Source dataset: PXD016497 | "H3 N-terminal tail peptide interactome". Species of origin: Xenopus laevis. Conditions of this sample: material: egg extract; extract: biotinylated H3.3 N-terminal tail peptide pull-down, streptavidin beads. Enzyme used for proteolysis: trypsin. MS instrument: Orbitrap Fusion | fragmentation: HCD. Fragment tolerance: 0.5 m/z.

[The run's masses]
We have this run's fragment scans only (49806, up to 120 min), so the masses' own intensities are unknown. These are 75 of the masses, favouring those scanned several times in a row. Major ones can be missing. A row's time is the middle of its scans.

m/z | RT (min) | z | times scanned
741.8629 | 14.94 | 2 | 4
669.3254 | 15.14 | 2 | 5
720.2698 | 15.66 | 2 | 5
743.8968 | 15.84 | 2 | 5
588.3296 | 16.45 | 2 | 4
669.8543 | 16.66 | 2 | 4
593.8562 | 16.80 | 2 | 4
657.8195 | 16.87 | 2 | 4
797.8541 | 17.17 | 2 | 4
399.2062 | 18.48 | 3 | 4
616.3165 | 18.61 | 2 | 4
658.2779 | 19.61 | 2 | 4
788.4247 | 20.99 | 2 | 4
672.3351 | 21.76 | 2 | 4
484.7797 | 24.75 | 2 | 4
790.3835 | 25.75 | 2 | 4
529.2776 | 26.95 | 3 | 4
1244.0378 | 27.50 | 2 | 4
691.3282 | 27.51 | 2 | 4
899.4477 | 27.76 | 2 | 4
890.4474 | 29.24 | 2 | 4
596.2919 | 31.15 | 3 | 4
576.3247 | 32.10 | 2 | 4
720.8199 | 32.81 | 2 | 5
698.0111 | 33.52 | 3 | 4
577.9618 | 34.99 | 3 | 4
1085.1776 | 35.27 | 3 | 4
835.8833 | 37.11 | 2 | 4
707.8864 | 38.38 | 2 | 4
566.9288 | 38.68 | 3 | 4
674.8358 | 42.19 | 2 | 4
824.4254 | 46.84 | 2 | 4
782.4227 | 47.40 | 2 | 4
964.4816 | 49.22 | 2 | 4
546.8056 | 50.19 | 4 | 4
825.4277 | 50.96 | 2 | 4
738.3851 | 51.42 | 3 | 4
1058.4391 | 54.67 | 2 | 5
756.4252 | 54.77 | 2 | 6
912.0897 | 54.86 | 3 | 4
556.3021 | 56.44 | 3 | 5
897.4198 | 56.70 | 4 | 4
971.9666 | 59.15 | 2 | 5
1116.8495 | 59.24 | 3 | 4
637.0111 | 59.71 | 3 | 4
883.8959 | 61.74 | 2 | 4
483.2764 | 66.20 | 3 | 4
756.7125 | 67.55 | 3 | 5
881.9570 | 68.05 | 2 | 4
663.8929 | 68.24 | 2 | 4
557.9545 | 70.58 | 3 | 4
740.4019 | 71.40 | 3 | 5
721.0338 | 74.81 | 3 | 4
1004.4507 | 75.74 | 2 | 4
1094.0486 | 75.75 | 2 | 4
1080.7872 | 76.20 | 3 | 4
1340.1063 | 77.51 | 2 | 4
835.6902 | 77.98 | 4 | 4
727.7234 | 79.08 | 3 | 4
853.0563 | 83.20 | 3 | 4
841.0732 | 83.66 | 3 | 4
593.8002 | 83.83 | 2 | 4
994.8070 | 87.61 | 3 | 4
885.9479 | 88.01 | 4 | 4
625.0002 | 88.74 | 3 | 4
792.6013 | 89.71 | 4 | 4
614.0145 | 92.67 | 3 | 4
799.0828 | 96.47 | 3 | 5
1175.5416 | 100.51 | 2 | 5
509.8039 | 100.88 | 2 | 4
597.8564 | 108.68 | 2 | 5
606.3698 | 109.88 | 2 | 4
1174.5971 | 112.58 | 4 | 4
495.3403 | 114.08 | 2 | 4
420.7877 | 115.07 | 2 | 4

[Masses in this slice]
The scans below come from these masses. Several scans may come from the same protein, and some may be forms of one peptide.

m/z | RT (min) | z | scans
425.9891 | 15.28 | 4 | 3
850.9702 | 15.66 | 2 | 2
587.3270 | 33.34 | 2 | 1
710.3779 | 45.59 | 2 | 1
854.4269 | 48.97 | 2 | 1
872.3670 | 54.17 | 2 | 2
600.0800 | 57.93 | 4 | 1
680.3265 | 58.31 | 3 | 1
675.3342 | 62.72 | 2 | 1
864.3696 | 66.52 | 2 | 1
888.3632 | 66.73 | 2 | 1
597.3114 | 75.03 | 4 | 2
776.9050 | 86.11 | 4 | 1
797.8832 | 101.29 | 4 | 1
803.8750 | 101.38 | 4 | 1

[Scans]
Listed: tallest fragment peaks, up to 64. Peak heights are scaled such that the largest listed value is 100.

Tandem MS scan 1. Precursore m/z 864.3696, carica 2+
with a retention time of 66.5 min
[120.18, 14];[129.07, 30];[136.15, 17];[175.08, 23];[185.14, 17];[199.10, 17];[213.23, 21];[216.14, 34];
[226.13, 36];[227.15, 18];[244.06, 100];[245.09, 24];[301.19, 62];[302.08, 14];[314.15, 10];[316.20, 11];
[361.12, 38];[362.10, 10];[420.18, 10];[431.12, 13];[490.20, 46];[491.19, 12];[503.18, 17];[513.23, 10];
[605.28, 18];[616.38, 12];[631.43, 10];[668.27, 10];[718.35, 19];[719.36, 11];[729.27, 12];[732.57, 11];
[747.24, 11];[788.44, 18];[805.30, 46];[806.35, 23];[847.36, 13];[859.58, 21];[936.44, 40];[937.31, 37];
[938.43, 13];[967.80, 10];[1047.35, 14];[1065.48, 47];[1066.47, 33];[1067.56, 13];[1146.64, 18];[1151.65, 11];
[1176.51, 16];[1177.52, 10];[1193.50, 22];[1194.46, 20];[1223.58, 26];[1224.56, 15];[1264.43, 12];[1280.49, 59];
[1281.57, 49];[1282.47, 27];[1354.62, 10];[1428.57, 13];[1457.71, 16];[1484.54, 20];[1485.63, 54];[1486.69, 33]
Top candidate: NEGFSQEMSLDEWR
Certainty: 0.99
Labelled peaks: 175.08 y1, 361.12 y2, 490.20 y3, 605.28 y4, 718.35 y5, 805.30 y6, 936.44 y7, 1065.48 y8, 1193.50 y9, 1280.49 y10, 1484.54 y12, 244.06 b2, 301.19 b3, 1176.51 y9-NH3, 226.13 b2-H2O, 431.12 b4-NH3, 216.14 a2, 420.18 a4, 120.18 immonium F, 362.10 y2 M+1, 491.19 y3 M+1, 719.36 y5 M+1, 806.35 y6 M+1, 1066.47 y8 M+1, 1177.52 y9-NH3 M+1, 1194.46 y9 M+1, 1281.57 y10 M+1

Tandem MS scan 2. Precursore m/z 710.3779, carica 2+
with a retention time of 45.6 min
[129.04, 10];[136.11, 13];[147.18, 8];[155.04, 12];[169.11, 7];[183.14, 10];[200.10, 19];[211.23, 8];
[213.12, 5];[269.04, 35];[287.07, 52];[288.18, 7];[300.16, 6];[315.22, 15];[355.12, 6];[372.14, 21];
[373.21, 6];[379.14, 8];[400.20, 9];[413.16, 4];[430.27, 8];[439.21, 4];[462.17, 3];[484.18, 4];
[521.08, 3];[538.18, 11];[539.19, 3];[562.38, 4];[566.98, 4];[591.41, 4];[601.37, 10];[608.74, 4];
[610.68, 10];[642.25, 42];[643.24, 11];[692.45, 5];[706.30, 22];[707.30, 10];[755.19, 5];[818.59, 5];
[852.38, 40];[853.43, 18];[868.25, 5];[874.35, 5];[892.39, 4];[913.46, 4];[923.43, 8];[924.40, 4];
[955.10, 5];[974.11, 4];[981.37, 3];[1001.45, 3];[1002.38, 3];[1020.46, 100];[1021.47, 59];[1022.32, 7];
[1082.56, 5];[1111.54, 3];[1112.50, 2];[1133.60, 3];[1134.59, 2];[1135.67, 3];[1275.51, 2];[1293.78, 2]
Top candidate: ATNIPAPLPDDPAK
Certainty: 0.99
Labelled peaks: 147.18 y1, 315.22 y3, 430.27 y4, 642.25 y6, 852.38 y8, 923.43 y9, 462.17 y9++, 1020.46 y10, 1133.60 y11, 287.07 b3, 400.20 b4, 129.04 y1-H2O, 200.10 y2-H2O, 413.16 y4-NH3, 1002.38 y10-H2O, 155.04 b2-H2O, 269.04 b3-H2O, 372.14 a4, 643.24 y6 M+1, 853.43 y8 M+1, 924.40 y9 M+1, 1021.47 y10 M+1, 1134.59 y11 M+1

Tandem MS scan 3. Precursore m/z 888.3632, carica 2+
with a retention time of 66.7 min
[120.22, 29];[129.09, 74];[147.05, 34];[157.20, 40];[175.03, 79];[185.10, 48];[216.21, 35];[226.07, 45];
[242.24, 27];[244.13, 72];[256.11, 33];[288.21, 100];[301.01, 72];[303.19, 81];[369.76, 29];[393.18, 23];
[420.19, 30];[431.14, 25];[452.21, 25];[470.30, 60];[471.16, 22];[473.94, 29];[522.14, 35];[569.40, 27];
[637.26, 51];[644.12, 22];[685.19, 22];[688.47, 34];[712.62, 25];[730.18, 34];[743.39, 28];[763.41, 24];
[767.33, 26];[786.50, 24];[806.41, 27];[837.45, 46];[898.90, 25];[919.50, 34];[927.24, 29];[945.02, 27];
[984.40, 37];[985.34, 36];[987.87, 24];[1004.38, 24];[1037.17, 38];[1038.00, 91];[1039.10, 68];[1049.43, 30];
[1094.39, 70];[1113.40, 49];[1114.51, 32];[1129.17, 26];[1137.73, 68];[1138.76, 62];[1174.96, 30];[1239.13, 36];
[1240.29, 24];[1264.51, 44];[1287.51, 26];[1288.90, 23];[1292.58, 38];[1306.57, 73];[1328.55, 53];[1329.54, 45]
Compared with scan 1, the neutral mass is about 47.99 Da heavier. Shared peaks include scan 1's b2, b3 and y1. Moved by the same mass: that scan's y7 to 984.40, y8 to 1113.40, y10 to 1328.55.
Top candidate: NEGFSQEM(+15.99)SLDEW(+31.99)R
Certainty: 0.90
Labelled peaks: 175.03 y1, 393.18 y2, 522.14 y3, 637.26 y4, 837.45 y6, 984.40 y7, 1113.40 y8, 1328.55 y10, 244.13 b2, 301.01 b3, 157.20 y1-H2O, 226.07 b2-H2O, 431.14 b4-NH3, 216.21 a2, 420.19 a4, 120.22 immonium F, 1114.51 y8 M+1, 1329.54 y10 M+1

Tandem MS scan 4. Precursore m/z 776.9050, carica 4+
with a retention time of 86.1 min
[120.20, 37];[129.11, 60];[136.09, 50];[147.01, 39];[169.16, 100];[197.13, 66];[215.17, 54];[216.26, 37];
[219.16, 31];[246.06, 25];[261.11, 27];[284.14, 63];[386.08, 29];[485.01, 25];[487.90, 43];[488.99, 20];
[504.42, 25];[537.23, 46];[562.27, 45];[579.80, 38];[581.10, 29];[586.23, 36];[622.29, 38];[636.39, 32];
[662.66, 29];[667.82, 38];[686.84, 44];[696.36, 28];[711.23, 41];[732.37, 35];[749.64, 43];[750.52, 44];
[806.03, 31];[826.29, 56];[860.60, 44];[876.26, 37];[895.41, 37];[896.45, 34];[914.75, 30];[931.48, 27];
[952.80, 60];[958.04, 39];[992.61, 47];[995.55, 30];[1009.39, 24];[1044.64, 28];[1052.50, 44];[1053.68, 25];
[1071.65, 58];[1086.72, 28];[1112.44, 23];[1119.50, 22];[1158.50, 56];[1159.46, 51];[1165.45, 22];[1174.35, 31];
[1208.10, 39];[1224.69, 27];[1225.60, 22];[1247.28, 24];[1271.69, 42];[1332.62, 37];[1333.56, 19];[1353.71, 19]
Top candidate: no reliable match

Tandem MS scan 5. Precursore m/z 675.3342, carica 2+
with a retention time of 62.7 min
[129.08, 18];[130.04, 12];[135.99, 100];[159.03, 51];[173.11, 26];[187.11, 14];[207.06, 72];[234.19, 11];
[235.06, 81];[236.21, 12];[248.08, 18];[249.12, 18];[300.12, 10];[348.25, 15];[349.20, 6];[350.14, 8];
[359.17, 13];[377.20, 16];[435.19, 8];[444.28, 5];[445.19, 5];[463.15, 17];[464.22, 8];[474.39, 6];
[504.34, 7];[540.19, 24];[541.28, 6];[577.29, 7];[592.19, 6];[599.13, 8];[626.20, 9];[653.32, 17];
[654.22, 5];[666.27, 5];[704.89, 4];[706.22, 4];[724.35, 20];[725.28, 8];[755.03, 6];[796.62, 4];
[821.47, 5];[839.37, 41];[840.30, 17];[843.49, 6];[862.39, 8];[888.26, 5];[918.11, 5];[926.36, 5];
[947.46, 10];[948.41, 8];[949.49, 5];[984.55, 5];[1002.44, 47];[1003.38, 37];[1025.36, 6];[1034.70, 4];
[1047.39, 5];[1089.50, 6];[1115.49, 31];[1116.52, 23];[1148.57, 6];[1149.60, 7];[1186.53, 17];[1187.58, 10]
Top candidate: YALYDALYETK
Certainty: 0.99
Labelled peaks: 248.08 y2, 377.20 y3, 540.19 y4, 653.32 y5, 724.35 y6, 839.37 y7, 1002.44 y8, 1115.49 y9, 1186.53 y10, 235.06 b2, 348.25 b3, 626.20 b5, 129.08 y1-H2O, 359.17 y3-H2O, 821.47 y7-H2O, 984.55 y8-H2O, 207.06 a2, 666.27 prec-H2O++, 541.28 y4 M+1, 654.22 y5 M+1, 725.28 y6 M+1, 840.30 y7 M+1, 1003.38 y8 M+1, 1116.52 y9 M+1, 1187.58 y10 M+1

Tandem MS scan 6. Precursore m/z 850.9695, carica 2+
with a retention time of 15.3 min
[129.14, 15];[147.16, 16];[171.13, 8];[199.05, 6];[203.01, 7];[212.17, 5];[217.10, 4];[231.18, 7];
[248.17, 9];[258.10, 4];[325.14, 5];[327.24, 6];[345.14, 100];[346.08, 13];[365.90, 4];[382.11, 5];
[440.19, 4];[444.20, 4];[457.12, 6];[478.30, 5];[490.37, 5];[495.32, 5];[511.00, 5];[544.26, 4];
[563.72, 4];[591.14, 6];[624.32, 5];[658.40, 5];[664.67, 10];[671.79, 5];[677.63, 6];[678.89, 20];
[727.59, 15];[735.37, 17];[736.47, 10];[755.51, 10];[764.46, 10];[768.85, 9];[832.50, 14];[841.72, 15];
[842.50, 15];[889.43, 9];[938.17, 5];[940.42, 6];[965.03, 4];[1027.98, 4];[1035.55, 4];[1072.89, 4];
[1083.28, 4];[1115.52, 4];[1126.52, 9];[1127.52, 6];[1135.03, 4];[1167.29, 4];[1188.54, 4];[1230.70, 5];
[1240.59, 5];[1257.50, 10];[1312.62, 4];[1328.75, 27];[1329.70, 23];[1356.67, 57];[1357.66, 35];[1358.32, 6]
Top candidate: TEFNLRKPEAAVPTK
Certainty: 0.99
Labelled peaks: 147.16 y1, 248.17 y2, 345.14 y3, 444.20 y4, 940.42 y9, 889.43 b7, 1115.52 b9, 1257.50 b11, 1356.67 b12, 678.89 b12++, 129.14 y1-H2O, 327.24 y3-H2O, 1240.59 b11-NH3, 203.01 a2, 1328.75 a12, 841.72 prec-H2O++, 1357.66 b12 M+1

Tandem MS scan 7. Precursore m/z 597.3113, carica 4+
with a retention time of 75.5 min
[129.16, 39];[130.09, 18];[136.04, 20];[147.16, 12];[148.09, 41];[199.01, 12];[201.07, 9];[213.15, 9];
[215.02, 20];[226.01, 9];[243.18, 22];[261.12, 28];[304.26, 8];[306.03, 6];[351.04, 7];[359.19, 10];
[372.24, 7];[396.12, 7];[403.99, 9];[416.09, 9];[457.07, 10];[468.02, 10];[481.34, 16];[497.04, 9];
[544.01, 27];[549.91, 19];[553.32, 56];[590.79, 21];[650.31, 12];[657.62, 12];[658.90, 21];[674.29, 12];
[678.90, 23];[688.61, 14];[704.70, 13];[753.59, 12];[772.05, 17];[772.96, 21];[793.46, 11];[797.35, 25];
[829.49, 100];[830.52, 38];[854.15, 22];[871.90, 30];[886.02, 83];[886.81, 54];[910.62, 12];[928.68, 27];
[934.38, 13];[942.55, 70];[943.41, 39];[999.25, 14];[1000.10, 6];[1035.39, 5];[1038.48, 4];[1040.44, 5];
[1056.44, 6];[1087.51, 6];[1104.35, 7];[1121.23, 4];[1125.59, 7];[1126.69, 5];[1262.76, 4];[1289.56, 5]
Top candidate: no peptide assigned

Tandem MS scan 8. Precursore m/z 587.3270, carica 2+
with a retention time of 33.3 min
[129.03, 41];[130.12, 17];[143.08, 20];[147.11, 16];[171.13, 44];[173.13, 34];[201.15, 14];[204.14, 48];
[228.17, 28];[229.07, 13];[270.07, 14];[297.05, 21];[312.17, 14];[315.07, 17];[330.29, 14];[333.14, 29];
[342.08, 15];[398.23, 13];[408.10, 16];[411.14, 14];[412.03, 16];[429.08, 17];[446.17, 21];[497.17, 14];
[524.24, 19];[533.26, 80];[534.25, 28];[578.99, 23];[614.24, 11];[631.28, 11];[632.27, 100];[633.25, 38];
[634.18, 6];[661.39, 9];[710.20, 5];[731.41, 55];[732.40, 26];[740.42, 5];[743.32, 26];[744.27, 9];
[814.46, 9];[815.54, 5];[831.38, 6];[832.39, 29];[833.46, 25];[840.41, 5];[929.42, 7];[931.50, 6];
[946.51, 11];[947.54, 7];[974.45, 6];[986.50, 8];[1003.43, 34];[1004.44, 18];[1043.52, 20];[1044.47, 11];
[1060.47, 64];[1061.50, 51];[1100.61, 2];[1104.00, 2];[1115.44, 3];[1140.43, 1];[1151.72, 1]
Top candidate: LGGNTVVSLEGK
Certainty: 0.99
Labelled peaks: 147.11 y1, 204.14 y2, 333.14 y3, 446.17 y4, 533.26 y5, 632.27 y6, 731.41 y7, 832.39 y8, 946.51 y9, 1003.43 y10, 1060.47 y11, 171.13 b2, 228.17 b3, 342.08 b4, 129.03 y1-H2O, 315.07 y3-H2O, 614.24 y6-H2O, 814.46 y8-H2O, 929.42 y9-NH3, 986.50 y10-NH3, 1043.52 y11-NH3, 524.24 b6-H2O, 710.20 b8-H2O, 143.08 a2, 534.25 y5 M+1, 633.25 y6 M+1, 732.40 y7 M+1, 947.54 y9 M+1, 1004.44 y10 M+1, 1044.47 y11-NH3 M+1, 1061.50 y11 M+1

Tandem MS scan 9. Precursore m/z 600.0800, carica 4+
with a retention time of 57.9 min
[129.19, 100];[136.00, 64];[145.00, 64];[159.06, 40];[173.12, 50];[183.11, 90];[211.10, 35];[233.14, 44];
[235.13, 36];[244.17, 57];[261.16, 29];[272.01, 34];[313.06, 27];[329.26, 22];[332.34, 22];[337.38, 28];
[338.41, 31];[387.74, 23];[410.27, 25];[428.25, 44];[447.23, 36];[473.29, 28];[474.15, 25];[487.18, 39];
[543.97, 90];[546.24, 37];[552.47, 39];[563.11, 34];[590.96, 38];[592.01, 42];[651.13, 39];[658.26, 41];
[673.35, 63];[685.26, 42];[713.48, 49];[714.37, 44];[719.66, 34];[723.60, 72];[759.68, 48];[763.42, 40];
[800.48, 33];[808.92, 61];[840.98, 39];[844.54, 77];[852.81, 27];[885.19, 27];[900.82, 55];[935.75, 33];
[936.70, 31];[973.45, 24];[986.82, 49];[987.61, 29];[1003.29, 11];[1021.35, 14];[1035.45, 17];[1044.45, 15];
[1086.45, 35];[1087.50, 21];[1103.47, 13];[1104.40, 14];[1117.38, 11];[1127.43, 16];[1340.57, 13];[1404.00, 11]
Top candidate: SGAPITALAGLTLKEGEDQREIK
Certainty: 0.99
Labelled peaks: 673.35 y5, 337.38 y5++, 1103.47 y9, 552.47 y9++, 723.60 y12++, 808.92 y14++, 563.11 y15+++, 900.82 y16++, 986.82 y18++, 658.26 y18+++, 1127.43 y21++, 145.00 b2, 313.06 b4, 713.48 b21+++, 129.19 y1-H2O, 1117.38 b22-H2O++

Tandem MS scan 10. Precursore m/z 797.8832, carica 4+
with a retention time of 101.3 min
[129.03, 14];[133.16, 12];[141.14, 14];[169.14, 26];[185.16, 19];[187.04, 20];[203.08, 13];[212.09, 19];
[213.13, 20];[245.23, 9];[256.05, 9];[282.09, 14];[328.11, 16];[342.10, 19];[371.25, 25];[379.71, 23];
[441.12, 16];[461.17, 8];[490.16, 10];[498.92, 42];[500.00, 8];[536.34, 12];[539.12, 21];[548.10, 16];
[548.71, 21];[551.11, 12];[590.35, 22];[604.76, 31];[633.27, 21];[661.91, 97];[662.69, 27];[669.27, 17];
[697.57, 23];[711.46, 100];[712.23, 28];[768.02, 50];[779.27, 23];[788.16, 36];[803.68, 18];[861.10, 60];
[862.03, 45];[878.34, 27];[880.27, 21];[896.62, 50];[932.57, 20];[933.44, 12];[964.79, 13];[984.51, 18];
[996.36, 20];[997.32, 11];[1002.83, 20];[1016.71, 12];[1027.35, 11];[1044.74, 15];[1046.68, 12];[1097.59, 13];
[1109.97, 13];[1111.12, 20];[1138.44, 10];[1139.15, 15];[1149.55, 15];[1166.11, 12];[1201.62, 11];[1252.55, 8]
Top candidate: REEAFPHEVINVLADAPNPDDPEDFPALA
Certainty: 0.90
Labelled peaks: 203.08 y2, 371.25 y4, 996.36 b8, 498.92 b8++, 604.76 b10++, 661.91 b11++, 711.46 b12++, 768.02 b13++, 803.68 b14++, 861.10 b15++, 896.62 b16++, 185.16 y2-H2O, 256.05 y3-H2O, 129.03 a1, 633.27 y6 or b5, 997.32 b8 M+1

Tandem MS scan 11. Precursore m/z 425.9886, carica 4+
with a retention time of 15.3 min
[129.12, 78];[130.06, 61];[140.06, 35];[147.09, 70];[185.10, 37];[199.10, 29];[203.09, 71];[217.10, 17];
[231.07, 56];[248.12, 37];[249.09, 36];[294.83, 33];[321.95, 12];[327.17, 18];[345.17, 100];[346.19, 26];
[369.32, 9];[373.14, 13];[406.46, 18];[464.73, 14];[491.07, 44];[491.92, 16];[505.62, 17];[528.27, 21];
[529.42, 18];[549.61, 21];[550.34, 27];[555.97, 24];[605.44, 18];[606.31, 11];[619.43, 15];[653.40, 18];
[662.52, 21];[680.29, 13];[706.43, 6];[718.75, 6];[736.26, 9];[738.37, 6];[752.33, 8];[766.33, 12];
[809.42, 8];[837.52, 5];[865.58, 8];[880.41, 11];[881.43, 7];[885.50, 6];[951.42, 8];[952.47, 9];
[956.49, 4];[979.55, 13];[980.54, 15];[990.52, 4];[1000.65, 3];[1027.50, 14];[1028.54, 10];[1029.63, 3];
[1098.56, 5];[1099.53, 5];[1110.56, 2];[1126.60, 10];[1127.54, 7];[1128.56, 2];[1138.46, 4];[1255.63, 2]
The same neutral mass as scan 6, at another charge and at about the same time. Shared peaks include that scan's y1, y2 and y3.
Top candidate: TEFNLRKPEAAVPTK
Certainty: 0.95
Labelled peaks: 147.09 y1, 248.12 y2, 345.17 y3, 605.44 y11++, 662.52 y12++, 736.26 y13++, 491.07 y13+++, 231.07 b2, 129.12 y1-H2O, 327.17 y3-H2O, 653.40 y12-H2O++, 1098.56 b9-NH3, 203.09 a2

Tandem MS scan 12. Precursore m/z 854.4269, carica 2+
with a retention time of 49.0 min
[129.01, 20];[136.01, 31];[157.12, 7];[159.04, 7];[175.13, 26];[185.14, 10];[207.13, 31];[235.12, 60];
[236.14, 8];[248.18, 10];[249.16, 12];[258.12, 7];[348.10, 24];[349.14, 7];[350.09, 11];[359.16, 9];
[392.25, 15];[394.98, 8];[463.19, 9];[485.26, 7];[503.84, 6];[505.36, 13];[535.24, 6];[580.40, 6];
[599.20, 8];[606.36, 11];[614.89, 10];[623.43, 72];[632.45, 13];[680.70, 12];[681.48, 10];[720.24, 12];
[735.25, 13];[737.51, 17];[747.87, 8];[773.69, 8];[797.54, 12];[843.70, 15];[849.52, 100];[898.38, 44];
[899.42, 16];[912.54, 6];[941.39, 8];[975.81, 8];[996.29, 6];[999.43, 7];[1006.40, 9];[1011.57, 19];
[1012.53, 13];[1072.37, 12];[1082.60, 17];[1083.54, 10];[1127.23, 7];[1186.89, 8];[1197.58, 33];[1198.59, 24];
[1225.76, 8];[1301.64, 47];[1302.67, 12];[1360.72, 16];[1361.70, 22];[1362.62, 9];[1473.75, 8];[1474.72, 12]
Against scan 5, the neutral mass is about 358.19 Da heavier. Recurring here: scan 5's b2, b3 and y2. Moved by the same mass: scan 5's y3 to 735.25 (y6 here), y4 to 898.38 (y7 here), y5 to 1011.57 (y8 here), y6 to 1082.60 (y9 here), y7 to 1197.58 (y10 here).
Top candidate: YALYDALYETKETK
Certainty: 0.99
Labelled peaks: 248.18 y2, 505.36 y4, 606.36 y5, 735.25 y6, 898.38 y7, 1011.57 y8, 1082.60 y9, 1197.58 y10, 1360.72 y11, 1473.75 y12, 737.51 y12++, 235.12 b2, 348.10 b3, 359.16 y3-H2O, 207.13 a2, 899.42 y7 M+1, 1012.53 y8 M+1, 1083.54 y9 M+1, 1198.59 y10 M+1

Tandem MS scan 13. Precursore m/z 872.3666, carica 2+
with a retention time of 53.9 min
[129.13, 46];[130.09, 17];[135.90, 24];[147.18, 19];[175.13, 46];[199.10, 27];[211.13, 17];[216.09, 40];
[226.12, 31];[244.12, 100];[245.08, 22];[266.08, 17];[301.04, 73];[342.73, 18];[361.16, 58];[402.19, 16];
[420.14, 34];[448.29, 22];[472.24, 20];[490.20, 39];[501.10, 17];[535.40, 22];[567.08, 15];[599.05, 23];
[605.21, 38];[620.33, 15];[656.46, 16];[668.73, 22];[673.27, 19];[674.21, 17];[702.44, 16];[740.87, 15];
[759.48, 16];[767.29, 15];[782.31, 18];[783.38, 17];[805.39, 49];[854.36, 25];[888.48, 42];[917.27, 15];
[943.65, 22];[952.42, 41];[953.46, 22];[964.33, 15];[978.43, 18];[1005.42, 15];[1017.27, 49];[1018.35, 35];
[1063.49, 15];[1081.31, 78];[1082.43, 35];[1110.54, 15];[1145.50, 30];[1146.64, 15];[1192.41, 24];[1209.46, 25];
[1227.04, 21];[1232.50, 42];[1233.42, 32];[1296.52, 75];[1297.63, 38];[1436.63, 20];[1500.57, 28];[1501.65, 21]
Compared with scan 1, the neutral mass is about 15.99 Da heavier. Shared peaks include that scan's b2, b3, y1, y2, y3, y4 and y6. Moved by the same mass: that scan's y7 to 952.42, y8 to 1081.31, y9 to 1209.46, y10 to 1296.52, y12 to 1500.57.
Top candidate: NEGFSQEM(+15.99)SLDEWR
Certainty: 0.99
Labelled peaks: 175.13 y1, 361.16 y2, 490.20 y3, 605.21 y4, 805.39 y6, 952.42 y7, 1081.31 y8, 1209.46 y9, 1296.52 y10, 1500.57 y12, 244.12 b2, 301.04 b3, 448.29 b4, 472.24 y3-H2O, 1063.49 y8-H2O, 1192.41 y9-NH3, 226.12 b2-H2O, 216.09 a2, 420.14 a4, 953.46 y7 M+1, 1082.43 y8 M+1, 1297.63 y10 M+1, 1501.65 y12 M+1

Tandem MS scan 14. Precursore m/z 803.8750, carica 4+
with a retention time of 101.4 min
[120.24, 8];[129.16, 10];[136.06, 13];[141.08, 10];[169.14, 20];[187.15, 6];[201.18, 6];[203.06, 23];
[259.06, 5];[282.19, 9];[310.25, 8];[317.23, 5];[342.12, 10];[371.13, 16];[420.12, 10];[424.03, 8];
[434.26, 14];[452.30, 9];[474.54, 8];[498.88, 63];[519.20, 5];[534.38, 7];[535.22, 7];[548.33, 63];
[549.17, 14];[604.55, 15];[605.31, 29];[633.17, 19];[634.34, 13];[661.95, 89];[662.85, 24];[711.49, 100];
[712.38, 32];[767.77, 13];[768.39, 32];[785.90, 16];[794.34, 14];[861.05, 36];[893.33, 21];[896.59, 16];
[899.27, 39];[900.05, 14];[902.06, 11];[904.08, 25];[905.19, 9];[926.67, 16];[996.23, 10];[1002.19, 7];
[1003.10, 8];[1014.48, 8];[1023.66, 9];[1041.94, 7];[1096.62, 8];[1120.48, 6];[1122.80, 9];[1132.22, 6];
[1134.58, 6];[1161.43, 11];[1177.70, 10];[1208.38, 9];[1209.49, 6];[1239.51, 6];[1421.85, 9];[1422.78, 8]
Relative to scan 10, the neutral mass is about 23.97 Da heavier. Recurring here: scan 10's b8++, b11++, b12++, b13++, b15++, b16++, y2 and y4.
Top candidate: REEAFPHEVINVLADAPNPDDPEDFPALA with an aluminium ion in place of three protons (+23.958 Da) (unlocalised)
Certainty: 0.90
Labelled peaks: 203.06 y2, 371.13 y4, 317.23 b5++, 434.26 b7++, 996.23 b8, 498.88 b8++, 548.33 b9++, 1208.38 b10, 661.95 b11++, 711.49 b12++, 768.39 b13++, 861.05 b15++, 896.59 b16++, 1002.19 b18++, 1120.48 b20++, 1177.70 b21++, 899.27 b24+++, 794.34 b14-H2O++, 129.16 a1, 605.31 a5 or b10++, 633.17 y6 or b5, 1421.85 b25++ or b12, 1209.49 b10 M+1

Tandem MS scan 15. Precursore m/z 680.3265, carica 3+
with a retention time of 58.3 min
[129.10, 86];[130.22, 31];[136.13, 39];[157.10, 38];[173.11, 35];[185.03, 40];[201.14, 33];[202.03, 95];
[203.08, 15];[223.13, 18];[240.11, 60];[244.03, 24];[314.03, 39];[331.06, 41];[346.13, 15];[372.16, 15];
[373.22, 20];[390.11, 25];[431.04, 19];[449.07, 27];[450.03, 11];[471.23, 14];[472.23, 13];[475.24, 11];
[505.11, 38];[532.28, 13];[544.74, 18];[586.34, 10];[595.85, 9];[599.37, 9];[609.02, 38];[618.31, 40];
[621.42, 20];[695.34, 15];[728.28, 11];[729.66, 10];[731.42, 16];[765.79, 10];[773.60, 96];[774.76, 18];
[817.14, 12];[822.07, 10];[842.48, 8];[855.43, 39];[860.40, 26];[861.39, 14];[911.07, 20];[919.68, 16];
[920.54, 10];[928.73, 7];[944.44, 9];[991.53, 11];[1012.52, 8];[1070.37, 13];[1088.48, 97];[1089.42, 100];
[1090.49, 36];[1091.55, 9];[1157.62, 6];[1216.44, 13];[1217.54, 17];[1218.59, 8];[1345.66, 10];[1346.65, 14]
Top candidate: SNEYSIEKPMEILDQDK
Certainty: 0.99
Labelled peaks: 390.11 y3, 505.11 y4, 618.31 y5, 731.42 y6, 860.40 y7, 991.53 y8, 1088.48 y9, 544.74 y9++, 1216.44 y10, 609.02 y10++, 1345.66 y11, 729.66 y12++, 773.60 y13++, 919.68 y15++, 202.03 b2, 331.06 b3, 129.10 y1-H2O, 372.16 y3-H2O, 373.22 y3-NH3, 185.03 b2-NH3, 314.03 b3-NH3, 136.13 immonium Y, 861.39 y7 M+1

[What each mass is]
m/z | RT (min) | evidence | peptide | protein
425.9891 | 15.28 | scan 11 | TEFNLRKPEAAVPTK | habp4.L
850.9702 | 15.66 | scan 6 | TEFNLRKPEAAVPTK | habp4.L
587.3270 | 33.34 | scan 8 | LGGNTVVSLEGK | cfl1-a (or a close relative)
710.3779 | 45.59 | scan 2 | ATNIPAPLPDDPAK | dctn4.S
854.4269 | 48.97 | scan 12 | YALYDALYETKETK | cfl1-a (or a close relative)
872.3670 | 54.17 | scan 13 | NEGFSQEM(+15.99)SLDEWR | habp4.L
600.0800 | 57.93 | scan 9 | SGAPITALAGLTLKEGEDQREIK | dctn4.S
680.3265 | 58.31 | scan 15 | SNEYSIEKPMEILDQDK | habp4.L
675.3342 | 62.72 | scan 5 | YALYDALYETK | cfl1-a (or a close relative)
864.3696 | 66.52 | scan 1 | NEGFSQEMSLDEWR | habp4.L
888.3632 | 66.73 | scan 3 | NEGFSQEM(+15.99)SLDEW(+31.99)R | habp4.L
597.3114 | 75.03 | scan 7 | no label | -
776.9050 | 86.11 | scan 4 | no label | -
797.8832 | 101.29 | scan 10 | REEAFPHEVINVLADAPNPDDPEDFPALA | habp4.L
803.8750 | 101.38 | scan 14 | REEAFPHEVINVLADAPNPDDPEDFPALA plus an aluminium ion in place of three protons (+23.958 Da), site not determined | habp4.L

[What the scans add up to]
- Scans 1, 3, 6, 10, 11, 13, 14 and 15: 4 peptides of Intracellular hyaluronan-binding protein 4.L (habp4.L, Q6PB22). These scans cover residues 166-182, 280-293, 303-317 and 376-404 of its 404 residues.
- Scans 2 and 9: 2 peptides of Dynactin subunit 4 (dctn4.S, A0A8J0UUK1). These scans cover residues 87-100 and 200-222 of its 470 residues.
- Scans 5, 8 and 12: 3 peptides of Cofilin-1-A (cfl1-a, P45695). These scans cover residues 82-95 and 153-164 of its 168 residues. Each could also come from a close relative.